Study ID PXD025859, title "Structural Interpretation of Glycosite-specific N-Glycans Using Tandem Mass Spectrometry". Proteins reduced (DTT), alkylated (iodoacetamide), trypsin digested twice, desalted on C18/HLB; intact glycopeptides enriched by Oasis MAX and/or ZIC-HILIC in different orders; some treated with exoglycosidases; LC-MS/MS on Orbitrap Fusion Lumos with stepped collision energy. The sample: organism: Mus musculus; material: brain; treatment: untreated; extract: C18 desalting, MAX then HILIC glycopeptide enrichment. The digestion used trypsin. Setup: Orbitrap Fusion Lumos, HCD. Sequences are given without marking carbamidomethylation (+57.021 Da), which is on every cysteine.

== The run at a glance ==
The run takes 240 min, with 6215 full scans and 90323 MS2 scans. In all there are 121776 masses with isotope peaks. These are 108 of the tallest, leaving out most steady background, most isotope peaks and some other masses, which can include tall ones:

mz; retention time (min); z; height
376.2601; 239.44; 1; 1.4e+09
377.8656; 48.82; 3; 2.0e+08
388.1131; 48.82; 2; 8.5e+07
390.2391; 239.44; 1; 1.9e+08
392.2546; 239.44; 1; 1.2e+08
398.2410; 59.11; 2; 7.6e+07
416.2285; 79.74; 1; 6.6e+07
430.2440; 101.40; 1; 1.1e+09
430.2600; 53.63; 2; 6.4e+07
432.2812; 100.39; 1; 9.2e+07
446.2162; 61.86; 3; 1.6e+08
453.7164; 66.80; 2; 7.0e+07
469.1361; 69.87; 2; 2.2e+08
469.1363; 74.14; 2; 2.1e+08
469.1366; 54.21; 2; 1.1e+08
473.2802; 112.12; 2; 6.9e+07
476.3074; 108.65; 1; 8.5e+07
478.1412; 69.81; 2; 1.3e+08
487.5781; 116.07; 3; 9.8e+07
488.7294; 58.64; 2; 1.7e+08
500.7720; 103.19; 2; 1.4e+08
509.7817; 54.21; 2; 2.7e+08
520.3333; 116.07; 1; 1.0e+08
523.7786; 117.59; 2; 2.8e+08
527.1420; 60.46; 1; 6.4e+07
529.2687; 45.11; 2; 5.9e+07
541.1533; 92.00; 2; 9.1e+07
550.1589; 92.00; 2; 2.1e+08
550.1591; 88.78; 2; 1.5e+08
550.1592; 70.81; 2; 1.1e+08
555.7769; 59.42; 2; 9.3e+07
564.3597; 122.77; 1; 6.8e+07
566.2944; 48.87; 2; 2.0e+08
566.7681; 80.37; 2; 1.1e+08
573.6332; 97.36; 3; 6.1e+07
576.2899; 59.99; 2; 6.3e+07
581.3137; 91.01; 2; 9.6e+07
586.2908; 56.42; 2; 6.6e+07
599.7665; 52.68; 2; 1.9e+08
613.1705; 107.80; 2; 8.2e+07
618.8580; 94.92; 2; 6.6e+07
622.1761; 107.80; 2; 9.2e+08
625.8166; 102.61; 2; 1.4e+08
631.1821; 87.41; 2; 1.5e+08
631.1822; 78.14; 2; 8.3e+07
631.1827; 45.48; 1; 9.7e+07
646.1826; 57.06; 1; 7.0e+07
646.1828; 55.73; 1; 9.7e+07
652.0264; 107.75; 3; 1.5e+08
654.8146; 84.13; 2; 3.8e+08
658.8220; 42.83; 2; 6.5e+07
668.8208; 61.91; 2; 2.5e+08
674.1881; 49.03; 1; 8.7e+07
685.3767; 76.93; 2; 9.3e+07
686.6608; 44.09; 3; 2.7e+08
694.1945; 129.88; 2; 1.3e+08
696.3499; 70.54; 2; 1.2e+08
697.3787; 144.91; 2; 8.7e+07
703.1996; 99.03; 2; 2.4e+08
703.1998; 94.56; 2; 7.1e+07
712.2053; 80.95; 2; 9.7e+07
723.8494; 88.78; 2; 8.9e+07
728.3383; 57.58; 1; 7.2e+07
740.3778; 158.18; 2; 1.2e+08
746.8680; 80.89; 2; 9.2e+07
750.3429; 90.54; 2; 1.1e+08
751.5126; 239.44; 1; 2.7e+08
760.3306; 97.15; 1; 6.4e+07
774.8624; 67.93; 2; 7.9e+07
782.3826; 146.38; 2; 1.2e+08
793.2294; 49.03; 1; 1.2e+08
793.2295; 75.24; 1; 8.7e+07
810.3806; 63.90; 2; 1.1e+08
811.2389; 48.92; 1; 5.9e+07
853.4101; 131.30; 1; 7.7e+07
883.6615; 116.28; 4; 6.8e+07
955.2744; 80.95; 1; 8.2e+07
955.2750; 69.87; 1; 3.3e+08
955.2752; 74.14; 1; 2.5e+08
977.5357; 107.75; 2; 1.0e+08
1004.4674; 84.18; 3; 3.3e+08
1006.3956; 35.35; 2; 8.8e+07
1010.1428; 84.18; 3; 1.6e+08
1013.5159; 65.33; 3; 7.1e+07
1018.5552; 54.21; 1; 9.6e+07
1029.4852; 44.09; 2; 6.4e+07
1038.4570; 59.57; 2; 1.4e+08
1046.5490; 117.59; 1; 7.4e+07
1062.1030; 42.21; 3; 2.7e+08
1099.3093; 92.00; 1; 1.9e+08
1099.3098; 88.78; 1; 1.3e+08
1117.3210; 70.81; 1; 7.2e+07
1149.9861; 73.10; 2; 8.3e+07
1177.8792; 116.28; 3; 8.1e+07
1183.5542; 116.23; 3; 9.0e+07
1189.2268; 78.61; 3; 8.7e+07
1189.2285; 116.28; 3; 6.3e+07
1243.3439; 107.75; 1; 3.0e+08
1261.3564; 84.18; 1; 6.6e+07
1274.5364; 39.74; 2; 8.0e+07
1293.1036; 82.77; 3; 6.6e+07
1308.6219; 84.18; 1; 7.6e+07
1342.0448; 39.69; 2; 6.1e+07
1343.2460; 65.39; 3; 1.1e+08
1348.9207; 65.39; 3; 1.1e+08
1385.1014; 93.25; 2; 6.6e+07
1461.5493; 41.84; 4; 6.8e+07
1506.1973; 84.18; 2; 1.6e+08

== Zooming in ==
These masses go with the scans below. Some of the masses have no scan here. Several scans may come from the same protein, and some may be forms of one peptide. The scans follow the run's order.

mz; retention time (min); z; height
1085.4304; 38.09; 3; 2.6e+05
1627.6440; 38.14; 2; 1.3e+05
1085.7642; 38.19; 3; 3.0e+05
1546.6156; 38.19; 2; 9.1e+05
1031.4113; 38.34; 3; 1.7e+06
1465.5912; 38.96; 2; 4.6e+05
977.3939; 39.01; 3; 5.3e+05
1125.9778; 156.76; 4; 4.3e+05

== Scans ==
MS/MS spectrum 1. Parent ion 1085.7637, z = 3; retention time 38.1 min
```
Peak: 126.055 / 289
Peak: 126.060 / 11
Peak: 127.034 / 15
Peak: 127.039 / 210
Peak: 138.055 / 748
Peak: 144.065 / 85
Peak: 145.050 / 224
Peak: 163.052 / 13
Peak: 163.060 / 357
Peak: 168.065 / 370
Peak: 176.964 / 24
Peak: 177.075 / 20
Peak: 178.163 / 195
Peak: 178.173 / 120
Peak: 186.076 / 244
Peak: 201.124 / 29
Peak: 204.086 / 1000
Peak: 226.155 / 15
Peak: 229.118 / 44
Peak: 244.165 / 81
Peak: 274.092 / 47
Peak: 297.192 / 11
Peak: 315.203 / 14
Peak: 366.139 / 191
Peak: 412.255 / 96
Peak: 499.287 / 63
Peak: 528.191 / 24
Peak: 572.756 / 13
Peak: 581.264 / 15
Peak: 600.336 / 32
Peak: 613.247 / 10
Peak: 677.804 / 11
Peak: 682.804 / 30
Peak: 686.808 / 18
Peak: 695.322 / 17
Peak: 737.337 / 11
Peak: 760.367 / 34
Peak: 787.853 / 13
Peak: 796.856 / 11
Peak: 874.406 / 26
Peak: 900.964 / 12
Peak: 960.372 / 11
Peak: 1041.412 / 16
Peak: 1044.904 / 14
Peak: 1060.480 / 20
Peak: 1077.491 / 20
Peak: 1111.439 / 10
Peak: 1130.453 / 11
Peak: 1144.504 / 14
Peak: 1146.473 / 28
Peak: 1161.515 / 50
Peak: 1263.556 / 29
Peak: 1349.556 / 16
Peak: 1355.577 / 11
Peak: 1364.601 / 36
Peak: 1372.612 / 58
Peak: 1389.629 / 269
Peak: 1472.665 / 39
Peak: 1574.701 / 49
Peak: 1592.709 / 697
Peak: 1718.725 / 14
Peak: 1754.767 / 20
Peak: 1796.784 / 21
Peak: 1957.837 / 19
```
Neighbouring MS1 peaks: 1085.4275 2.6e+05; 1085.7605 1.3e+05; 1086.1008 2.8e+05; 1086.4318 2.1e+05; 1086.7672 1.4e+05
Labelled peaks: 244.165 y2 +PK, 315.203 y3 +A, 412.255 y4 +P, 499.287 y5 +S, 600.336 y6 +T, 760.367 y7 +C, 874.406 y8 +N, 1060.480 y10 +GE, 1161.515 y11 +T, 581.264 y11^2, 229.118 b2 +VE, 1146.473 b11, 226.155 y2-H2O, 297.192 y3-H2O, 1144.504 y11-NH3, 572.756 y11-NH3^2, 613.247 b6-NH3, 960.372 b9-H2O, 201.124 a2, 138.055 oxonium HexNAc fragment, 144.065 oxonium HexNAc fragment, 168.065 oxonium HexNAc-2H2O, 186.076 oxonium HexNAc-H2O, 204.086 oxonium HexNAc, 366.139 oxonium HexHexNAc, 528.191 oxonium Hex2HexNAc, 695.322 Y0^2, 796.856 Y1^2, 1389.629 Y0, 1592.709 Y1, 1957.837 Y3
Peptide call: VETGEN(HexNAc2Hex9)CTSPAPK with an M+1 precursor (confidence 90%)
Source protein: Inositol 1,4,5-trisphosphate-gated calcium channel ITPR1 (Itpr1, P11881)

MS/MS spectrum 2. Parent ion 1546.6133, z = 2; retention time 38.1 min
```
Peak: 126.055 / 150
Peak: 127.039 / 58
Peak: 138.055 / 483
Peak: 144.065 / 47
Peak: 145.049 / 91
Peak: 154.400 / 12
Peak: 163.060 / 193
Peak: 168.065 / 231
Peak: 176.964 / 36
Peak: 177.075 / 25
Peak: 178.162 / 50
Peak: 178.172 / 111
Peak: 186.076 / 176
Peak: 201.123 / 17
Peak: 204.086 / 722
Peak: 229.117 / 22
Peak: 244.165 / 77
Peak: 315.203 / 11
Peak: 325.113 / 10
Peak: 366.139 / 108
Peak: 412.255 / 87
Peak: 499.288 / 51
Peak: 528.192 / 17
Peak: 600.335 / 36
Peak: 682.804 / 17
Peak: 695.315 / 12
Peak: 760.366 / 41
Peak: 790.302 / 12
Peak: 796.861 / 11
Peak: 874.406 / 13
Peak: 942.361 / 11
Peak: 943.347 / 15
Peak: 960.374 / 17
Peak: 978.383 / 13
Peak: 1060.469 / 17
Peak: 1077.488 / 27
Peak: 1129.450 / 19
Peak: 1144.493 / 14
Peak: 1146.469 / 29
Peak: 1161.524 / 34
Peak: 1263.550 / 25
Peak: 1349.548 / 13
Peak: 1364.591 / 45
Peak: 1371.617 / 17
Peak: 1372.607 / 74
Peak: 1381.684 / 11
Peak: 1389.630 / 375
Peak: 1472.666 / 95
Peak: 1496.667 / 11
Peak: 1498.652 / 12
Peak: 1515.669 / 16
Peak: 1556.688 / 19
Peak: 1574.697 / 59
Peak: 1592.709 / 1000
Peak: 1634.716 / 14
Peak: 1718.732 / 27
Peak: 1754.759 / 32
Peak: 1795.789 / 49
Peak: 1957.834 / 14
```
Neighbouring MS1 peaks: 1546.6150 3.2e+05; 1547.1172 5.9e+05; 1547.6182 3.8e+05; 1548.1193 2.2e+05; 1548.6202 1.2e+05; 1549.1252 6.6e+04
Labelled peaks: 244.165 y2 +PK, 315.203 y3 +A, 412.255 y4 +P, 499.288 y5 +S, 600.335 y6 +T, 760.366 y7 +C, 874.406 y8 +N, 1060.469 y10 +GE, 1161.524 y11 +T, 229.117 b2 +VE, 790.302 b7, 978.383 b9 +TS, 1146.469 b11 +PA, 1144.493 y11-NH3, 960.374 b9-H2O, 1129.450 b11-NH3, 201.123 a2, 138.055 oxonium HexNAc fragment, 144.065 oxonium HexNAc fragment, 168.065 oxonium HexNAc-2H2O, 186.076 oxonium HexNAc-H2O, 204.086 oxonium HexNAc, 366.139 oxonium HexHexNAc, 528.192 oxonium Hex2HexNAc, 695.315 Y0^2, 796.861 Y1^2, 1389.630 Y0, 1592.709 Y1, 1795.789 Y2, 1957.834 Y3
Peptide call: VETGEN(HexNAc2Hex8)CTSPAPK (confidence 90%)
Source protein: Inositol 1,4,5-trisphosphate-gated calcium channel ITPR1 (Itpr1, P11881)

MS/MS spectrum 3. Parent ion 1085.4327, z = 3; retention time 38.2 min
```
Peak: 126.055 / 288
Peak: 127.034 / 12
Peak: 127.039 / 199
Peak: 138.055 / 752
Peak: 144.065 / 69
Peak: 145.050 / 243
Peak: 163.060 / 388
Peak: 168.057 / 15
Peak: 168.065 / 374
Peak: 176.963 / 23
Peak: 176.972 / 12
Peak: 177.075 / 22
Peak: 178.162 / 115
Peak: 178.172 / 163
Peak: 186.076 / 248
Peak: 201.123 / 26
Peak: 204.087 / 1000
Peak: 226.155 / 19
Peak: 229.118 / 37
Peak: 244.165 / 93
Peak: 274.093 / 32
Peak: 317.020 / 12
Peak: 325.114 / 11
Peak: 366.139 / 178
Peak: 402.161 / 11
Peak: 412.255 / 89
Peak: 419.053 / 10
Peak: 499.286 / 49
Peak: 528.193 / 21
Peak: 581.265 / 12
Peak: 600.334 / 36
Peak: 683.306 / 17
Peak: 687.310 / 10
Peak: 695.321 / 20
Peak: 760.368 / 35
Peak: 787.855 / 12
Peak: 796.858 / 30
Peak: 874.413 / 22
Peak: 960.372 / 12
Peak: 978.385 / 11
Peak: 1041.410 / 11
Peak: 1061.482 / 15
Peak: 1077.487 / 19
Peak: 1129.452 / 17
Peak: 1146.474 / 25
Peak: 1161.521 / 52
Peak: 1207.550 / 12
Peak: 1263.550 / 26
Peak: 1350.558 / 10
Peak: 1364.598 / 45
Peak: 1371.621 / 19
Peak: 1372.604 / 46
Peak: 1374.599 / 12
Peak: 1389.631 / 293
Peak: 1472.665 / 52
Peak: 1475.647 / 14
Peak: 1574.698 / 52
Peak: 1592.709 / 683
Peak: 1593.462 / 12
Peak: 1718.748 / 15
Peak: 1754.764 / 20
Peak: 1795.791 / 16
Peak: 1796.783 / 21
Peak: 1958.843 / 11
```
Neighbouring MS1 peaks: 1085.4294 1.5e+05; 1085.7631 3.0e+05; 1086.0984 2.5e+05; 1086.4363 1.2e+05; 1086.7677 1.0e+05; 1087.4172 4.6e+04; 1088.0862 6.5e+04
Labelled peaks: 244.165 y2 +PK, 412.255 y4 +PA, 499.286 y5 +S, 600.334 y6 +T, 760.368 y7 +C, 874.413 y8 +N, 1161.521 y11 +TGE, 581.265 y11^2, 229.118 b2 +VE, 978.385 b9, 1146.474 b11 +PA, 226.155 y2-H2O, 960.372 b9-H2O, 1129.452 b11-NH3, 201.123 a2, 138.055 oxonium HexNAc fragment, 144.065 oxonium HexNAc fragment, 168.065 oxonium HexNAc-2H2O, 186.076 oxonium HexNAc-H2O, 204.087 oxonium HexNAc, 366.139 oxonium HexHexNAc, 528.193 oxonium Hex2HexNAc, 695.321 Y0^2, 796.858 Y1^2, 1389.631 Y0, 1592.709 Y1, 1795.791 Y2, 402.161 internal TGEN, 1796.783 Y2 iso1
Peptide call: VETGEN(HexNAc2Hex9)CTSPAPK (confidence 90%)
Source protein: Inositol 1,4,5-trisphosphate-gated calcium channel ITPR1 (Itpr1, P11881)

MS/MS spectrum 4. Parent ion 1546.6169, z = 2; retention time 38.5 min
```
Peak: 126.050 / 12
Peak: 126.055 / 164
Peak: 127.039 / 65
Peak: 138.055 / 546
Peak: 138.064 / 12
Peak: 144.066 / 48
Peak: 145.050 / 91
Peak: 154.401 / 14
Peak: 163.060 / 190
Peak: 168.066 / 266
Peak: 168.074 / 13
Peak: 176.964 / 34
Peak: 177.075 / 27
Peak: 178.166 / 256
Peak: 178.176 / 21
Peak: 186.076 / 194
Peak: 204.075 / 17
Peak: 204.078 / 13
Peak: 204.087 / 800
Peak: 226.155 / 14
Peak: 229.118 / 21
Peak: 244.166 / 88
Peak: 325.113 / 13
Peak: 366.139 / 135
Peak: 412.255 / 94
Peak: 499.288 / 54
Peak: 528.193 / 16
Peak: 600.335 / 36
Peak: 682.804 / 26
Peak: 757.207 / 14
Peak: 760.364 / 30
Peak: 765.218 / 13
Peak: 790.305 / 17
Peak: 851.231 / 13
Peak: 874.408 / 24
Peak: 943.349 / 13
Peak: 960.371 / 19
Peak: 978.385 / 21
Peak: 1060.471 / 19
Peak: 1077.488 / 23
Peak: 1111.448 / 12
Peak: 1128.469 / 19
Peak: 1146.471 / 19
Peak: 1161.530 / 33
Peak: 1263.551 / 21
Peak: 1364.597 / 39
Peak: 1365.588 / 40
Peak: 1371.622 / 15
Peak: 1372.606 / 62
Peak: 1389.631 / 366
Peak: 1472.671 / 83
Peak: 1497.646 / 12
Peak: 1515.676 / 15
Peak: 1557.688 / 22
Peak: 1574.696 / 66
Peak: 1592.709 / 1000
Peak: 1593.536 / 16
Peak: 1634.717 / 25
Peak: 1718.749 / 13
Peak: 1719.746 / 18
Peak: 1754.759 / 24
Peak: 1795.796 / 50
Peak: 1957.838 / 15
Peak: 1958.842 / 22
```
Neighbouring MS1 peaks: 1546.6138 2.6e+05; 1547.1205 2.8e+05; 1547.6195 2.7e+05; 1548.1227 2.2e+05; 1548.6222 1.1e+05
Labelled peaks: 244.166 y2 +PK, 412.255 y4 +PA, 499.288 y5 +S, 600.335 y6 +T, 760.364 y7 +C, 874.408 y8 +N, 1060.471 y10 +GE, 1161.530 y11 +T, 229.118 b2 +VE, 790.305 b7, 978.385 b9 +TS, 1146.471 b11 +PA, 226.155 y2-H2O, 960.371 b9-H2O, 1128.469 b11-H2O, 138.055 oxonium HexNAc fragment, 144.066 oxonium HexNAc fragment, 168.066 oxonium HexNAc-2H2O, 186.076 oxonium HexNAc-H2O, 204.087 oxonium HexNAc, 366.139 oxonium HexHexNAc, 528.193 oxonium Hex2HexNAc, 1389.631 Y0, 1592.709 Y1, 1795.796 Y2, 1957.838 Y3, 1958.842 Y3 iso1
Peptide call: VETGEN(HexNAc2Hex8)CTSPAPK (confidence 90%)
Source protein: Inositol 1,4,5-trisphosphate-gated calcium channel ITPR1 (Itpr1, P11881)

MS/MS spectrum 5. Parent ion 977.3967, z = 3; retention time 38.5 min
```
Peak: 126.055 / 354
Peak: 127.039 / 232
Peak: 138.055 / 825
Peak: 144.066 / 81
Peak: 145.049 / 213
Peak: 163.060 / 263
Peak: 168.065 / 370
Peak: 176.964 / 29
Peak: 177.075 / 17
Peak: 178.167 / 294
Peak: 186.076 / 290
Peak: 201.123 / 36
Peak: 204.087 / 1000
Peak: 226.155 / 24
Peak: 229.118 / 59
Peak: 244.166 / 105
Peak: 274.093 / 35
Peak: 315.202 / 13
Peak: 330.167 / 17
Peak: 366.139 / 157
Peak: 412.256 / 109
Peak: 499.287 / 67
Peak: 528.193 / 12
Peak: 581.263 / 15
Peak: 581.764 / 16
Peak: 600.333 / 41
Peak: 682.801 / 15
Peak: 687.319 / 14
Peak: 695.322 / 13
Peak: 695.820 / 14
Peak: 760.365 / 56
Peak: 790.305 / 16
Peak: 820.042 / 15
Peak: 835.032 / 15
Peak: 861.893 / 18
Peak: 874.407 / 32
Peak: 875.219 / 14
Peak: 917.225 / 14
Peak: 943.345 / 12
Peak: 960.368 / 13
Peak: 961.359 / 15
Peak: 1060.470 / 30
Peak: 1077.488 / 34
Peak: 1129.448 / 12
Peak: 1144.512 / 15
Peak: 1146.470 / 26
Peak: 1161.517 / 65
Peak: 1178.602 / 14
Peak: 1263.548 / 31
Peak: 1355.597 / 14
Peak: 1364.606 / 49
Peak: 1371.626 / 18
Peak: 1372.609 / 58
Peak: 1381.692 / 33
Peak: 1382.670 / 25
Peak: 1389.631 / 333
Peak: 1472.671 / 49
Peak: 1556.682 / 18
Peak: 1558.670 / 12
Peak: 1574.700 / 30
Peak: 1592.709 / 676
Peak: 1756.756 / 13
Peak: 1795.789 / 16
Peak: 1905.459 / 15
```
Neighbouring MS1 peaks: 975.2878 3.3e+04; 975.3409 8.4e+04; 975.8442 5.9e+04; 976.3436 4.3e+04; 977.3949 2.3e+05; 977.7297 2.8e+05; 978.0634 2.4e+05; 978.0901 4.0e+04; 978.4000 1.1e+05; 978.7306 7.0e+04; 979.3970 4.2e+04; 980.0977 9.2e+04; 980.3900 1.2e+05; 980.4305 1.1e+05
Labelled peaks: 244.166 y2 +PK, 315.202 y3 +A, 412.256 y4 +P, 499.287 y5 +S, 600.333 y6 +T, 760.365 y7 +C, 874.407 y8 +N, 1060.470 y10 +GE, 1161.517 y11 +T, 581.263 y11^2, 229.118 b2 +VE, 330.167 b3 +T, 790.305 b7, 1146.470 b11, 226.155 y2-H2O, 960.368 b9-H2O, 961.359 b9-NH3, 1129.448 b11-NH3, 201.123 a2, 138.055 oxonium HexNAc fragment, 144.066 oxonium HexNAc fragment, 168.065 oxonium HexNAc-2H2O, 186.076 oxonium HexNAc-H2O, 204.087 oxonium HexNAc, 366.139 oxonium HexHexNAc, 528.193 oxonium Hex2HexNAc, 695.322 Y0^2, 1389.631 Y0, 1592.709 Y1, 1795.789 Y2, 581.764 y11^2 iso1, 695.820 Y0^2 iso1
Peptide call: VETGEN(HexNAc2Hex7)CTSPAPK (confidence 90%)
Source protein: Inositol 1,4,5-trisphosphate-gated calcium channel ITPR1 (Itpr1, P11881)

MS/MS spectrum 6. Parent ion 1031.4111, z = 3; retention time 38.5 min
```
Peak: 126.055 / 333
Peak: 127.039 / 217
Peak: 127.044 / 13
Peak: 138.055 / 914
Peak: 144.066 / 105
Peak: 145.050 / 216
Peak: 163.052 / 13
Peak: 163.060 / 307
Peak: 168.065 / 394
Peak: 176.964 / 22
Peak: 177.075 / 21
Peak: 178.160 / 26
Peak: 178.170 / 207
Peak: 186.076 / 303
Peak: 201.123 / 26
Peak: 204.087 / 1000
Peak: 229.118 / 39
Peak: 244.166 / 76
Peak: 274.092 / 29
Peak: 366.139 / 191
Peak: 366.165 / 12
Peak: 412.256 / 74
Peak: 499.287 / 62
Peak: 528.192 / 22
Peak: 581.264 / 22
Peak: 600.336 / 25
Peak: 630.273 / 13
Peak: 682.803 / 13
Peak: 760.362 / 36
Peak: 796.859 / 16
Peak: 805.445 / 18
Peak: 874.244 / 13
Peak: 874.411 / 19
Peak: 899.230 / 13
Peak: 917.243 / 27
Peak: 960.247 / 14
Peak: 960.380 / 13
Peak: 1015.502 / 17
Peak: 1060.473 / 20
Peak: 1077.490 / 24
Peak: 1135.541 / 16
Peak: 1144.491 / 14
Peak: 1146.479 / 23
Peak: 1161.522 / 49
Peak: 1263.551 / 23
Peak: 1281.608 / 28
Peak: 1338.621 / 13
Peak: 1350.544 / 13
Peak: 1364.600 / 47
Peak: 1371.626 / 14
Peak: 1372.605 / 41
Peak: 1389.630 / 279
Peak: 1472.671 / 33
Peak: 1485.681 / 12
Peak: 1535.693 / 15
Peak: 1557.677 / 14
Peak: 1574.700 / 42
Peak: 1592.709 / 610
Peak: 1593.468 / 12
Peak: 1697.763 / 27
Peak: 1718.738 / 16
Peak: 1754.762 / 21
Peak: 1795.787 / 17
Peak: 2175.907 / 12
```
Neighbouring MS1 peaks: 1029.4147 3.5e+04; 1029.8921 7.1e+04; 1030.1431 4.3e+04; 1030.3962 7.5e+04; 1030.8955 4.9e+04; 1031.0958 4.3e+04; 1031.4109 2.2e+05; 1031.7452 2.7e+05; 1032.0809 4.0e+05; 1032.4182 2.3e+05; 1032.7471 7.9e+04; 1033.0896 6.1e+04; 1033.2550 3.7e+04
Labelled peaks: 244.166 y2 +PK, 412.256 y4 +PA, 499.287 y5 +S, 600.336 y6 +T, 760.362 y7 +C, 874.411 y8 +N, 1060.473 y10 +GE, 1161.522 y11 +T, 581.264 y11^2, 229.118 b2 +VE, 630.273 b6, 1146.479 b11, 1144.491 y11-NH3, 960.380 b9-H2O, 201.123 a2, 138.055 oxonium HexNAc fragment, 144.066 oxonium HexNAc fragment, 168.065 oxonium HexNAc-2H2O, 186.076 oxonium HexNAc-H2O, 204.087 oxonium HexNAc, 366.139 oxonium HexHexNAc, 528.192 oxonium Hex2HexNAc, 796.859 Y1^2, 1389.630 Y0, 1592.709 Y1, 1795.787 Y2
Peptide call: VETGEN(HexNAc2Hex8)CTSPAPK (confidence 90%)
Source protein: Inositol 1,4,5-trisphosphate-gated calcium channel ITPR1 (Itpr1, P11881)

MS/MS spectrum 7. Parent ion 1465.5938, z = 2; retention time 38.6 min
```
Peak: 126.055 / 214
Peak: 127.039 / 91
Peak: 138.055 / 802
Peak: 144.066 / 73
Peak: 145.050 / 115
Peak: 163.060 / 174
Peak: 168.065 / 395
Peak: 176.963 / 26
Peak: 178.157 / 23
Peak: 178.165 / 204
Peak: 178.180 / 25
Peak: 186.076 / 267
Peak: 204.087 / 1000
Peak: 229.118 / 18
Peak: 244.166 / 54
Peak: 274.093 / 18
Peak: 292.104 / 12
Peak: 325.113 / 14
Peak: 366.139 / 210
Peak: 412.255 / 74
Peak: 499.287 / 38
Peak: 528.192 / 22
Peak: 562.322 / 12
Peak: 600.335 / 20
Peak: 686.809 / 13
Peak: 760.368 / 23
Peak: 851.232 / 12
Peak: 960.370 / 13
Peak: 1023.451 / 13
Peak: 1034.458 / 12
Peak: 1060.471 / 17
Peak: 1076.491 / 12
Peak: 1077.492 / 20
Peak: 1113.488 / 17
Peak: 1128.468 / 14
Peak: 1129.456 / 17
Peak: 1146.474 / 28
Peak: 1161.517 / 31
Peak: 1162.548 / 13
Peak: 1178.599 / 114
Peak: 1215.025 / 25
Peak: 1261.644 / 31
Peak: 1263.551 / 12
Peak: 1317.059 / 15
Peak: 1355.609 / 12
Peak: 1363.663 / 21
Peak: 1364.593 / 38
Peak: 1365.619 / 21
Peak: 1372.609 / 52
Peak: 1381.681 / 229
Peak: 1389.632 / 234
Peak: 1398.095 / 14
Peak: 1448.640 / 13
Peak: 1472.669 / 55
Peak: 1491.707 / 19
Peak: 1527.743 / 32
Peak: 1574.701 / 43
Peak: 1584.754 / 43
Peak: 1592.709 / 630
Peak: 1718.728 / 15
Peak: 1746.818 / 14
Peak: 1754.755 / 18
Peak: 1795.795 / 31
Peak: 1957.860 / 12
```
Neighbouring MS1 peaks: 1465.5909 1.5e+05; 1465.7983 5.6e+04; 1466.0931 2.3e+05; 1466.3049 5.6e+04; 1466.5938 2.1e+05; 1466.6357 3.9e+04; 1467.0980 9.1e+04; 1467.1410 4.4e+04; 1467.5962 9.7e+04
Labelled peaks: 244.166 y2 +PK, 412.255 y4 +PA, 499.287 y5 +S, 600.335 y6 +T, 760.368 y7 +C, 1060.471 y10 +GEN, 1161.517 y11 +T, 229.118 b2 +VE, 1146.474 b11, 960.370 b9-H2O, 1128.468 b11-H2O, 1129.456 b11-NH3, 138.055 oxonium HexNAc fragment, 144.066 oxonium HexNAc fragment, 168.065 oxonium HexNAc-2H2O, 186.076 oxonium HexNAc-H2O, 204.087 oxonium HexNAc, 366.139 oxonium HexHexNAc, 528.192 oxonium Hex2HexNAc, 1389.632 Y0, 1592.709 Y1, 1795.795 Y2, 1957.860 Y3
Peptide call: VETGENCTSPAPK carrying about 1541 Da of N-glycan of unsettled composition (confidence 90%)
Source protein: Inositol 1,4,5-trisphosphate-gated calcium channel ITPR1 (Itpr1, P11881)

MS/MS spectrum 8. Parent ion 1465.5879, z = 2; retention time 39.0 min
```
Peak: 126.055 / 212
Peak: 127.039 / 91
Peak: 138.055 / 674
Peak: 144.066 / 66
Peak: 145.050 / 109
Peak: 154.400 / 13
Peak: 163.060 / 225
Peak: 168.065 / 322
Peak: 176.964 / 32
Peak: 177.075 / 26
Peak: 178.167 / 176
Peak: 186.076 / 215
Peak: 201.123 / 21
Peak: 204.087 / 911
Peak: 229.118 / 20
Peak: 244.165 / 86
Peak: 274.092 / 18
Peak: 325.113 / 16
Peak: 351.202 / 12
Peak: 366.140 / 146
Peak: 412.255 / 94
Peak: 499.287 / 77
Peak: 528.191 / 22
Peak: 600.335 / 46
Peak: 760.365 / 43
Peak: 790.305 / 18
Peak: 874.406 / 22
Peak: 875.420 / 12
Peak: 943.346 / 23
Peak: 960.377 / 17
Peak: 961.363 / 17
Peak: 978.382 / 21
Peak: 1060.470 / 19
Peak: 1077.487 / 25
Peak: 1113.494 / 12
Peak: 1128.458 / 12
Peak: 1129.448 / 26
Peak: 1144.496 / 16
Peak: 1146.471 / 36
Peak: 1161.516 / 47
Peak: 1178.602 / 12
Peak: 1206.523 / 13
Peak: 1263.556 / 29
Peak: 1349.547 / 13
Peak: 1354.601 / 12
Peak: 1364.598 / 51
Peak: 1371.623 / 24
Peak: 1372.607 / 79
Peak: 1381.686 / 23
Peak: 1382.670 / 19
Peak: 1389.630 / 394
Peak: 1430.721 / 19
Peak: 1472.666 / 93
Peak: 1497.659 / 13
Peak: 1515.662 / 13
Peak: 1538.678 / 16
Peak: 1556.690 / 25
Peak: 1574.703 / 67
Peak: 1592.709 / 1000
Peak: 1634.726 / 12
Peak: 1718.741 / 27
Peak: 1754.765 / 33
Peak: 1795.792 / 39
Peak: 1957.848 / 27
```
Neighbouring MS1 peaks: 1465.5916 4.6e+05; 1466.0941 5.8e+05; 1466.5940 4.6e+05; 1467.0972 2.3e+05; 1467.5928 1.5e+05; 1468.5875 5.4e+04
Labelled peaks: 244.165 y2 +PK, 412.255 y4 +PA, 499.287 y5 +S, 600.335 y6 +T, 760.365 y7 +C, 874.406 y8 +N, 1060.470 y10 +GE, 1161.516 y11 +T, 229.118 b2 +VE, 790.305 b7, 978.382 b9 +TS, 1146.471 b11 +PA, 1144.496 y11-NH3, 960.377 b9-H2O, 961.363 b9-NH3, 1128.458 b11-H2O, 1129.448 b11-NH3, 201.123 a2, 138.055 oxonium HexNAc fragment, 144.066 oxonium HexNAc fragment, 168.065 oxonium HexNAc-2H2O, 186.076 oxonium HexNAc-H2O, 204.087 oxonium HexNAc, 366.140 oxonium HexHexNAc, 528.191 oxonium Hex2HexNAc, 1389.630 Y0, 1592.709 Y1, 1795.792 Y2, 1957.848 Y3
Peptide call: VETGEN(HexNAc2Hex7)CTSPAPK (confidence 90%)
Source protein: Inositol 1,4,5-trisphosphate-gated calcium channel ITPR1 (Itpr1, P11881)

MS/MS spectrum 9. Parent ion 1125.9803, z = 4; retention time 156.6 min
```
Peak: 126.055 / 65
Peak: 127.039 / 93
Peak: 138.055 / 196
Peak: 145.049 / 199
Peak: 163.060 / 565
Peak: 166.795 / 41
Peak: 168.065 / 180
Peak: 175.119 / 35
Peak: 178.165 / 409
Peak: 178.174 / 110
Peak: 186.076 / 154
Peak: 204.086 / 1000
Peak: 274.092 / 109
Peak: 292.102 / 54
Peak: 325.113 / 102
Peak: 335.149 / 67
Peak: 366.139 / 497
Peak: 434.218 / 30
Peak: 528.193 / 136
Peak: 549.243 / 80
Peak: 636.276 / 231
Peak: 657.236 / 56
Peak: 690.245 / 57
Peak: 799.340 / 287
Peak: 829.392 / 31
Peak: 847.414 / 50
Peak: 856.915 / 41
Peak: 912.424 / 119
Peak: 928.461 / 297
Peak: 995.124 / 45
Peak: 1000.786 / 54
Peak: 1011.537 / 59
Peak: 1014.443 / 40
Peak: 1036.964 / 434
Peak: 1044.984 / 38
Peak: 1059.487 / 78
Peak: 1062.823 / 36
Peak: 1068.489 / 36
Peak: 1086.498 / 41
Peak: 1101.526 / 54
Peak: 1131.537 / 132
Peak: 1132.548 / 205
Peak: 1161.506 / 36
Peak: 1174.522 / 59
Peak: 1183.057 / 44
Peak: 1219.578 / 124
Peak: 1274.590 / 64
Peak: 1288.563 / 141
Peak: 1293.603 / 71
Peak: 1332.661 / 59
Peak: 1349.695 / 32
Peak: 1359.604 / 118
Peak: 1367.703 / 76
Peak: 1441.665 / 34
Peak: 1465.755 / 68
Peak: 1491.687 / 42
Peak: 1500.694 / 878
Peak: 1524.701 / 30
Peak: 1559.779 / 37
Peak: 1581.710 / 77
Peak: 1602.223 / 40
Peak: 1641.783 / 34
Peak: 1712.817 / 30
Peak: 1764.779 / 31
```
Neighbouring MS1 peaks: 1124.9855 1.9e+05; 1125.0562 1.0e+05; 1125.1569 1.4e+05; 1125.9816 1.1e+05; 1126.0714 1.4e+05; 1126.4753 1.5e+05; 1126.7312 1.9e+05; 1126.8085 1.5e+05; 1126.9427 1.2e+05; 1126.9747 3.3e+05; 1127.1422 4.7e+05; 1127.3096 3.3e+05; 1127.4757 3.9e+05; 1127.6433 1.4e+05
Labelled peaks: 175.119 y1 +R, 335.149 y2 +C, 434.218 y3 +V, 549.243 y4 +D, 636.276 y5 +S, 799.340 y6 +Y, 912.424 y7 +L, 1059.487 y8 +F, 1174.522 y9 +D, 1288.563 y10 +N, 1359.604 y11 +A, 1036.964 y18^2, 1086.498 y19^2 +V, 138.055 oxonium HexNAc fragment, 168.065 oxonium HexNAc-2H2O, 186.076 oxonium HexNAc-H2O, 204.086 oxonium HexNAc, 366.139 oxonium HexHexNAc, 528.193 oxonium Hex2HexNAc, 1068.489 Y2^3, 1500.694 Y1^2, 1602.223 Y2^2
Peptide call: LPNETAVPETGESLANDFLYSDVCR with an N-glycan of about 1703 Da, composition not settled, taking the precursor as the M+1 isotope peak (confidence 90%)
Source protein: Inositol 1,4,5-trisphosphate-gated calcium channel ITPR1 (Itpr1, P11881)

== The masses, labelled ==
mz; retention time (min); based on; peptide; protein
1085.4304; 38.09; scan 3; VETGEN(HexNAc2Hex9)CTSPAPK; Itpr1
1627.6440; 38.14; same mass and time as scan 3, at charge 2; VETGEN(HexNAc2Hex9)CTSPAPK; Itpr1
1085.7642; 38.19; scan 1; VETGEN(HexNAc2Hex9)CTSPAPK with an M+1 precursor; Itpr1
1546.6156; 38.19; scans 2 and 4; VETGEN(HexNAc2Hex8)CTSPAPK; Itpr1
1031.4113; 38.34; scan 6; VETGEN(HexNAc2Hex8)CTSPAPK; Itpr1
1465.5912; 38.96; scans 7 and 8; VETGENCTSPAPK carrying about 1541 Da of N-glycan of unsettled composition; Itpr1
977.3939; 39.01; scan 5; VETGEN(HexNAc2Hex7)CTSPAPK; Itpr1
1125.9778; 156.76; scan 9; LPNETAVPETGESLANDFLYSDVCR plus an N-glycan near 1703 Da; its composition is open, taking the precursor as the M+1 isotope peak; Itpr1

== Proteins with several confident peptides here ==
- Scans 1, 2, 3, 4, 5, 6, 7, 8 and 9: 2 peptides of Inositol 1,4,5-trisphosphate-gated calcium channel ITPR1 (Itpr1, P11881). These scans cover residues 2473-2510 of its 2749 residues.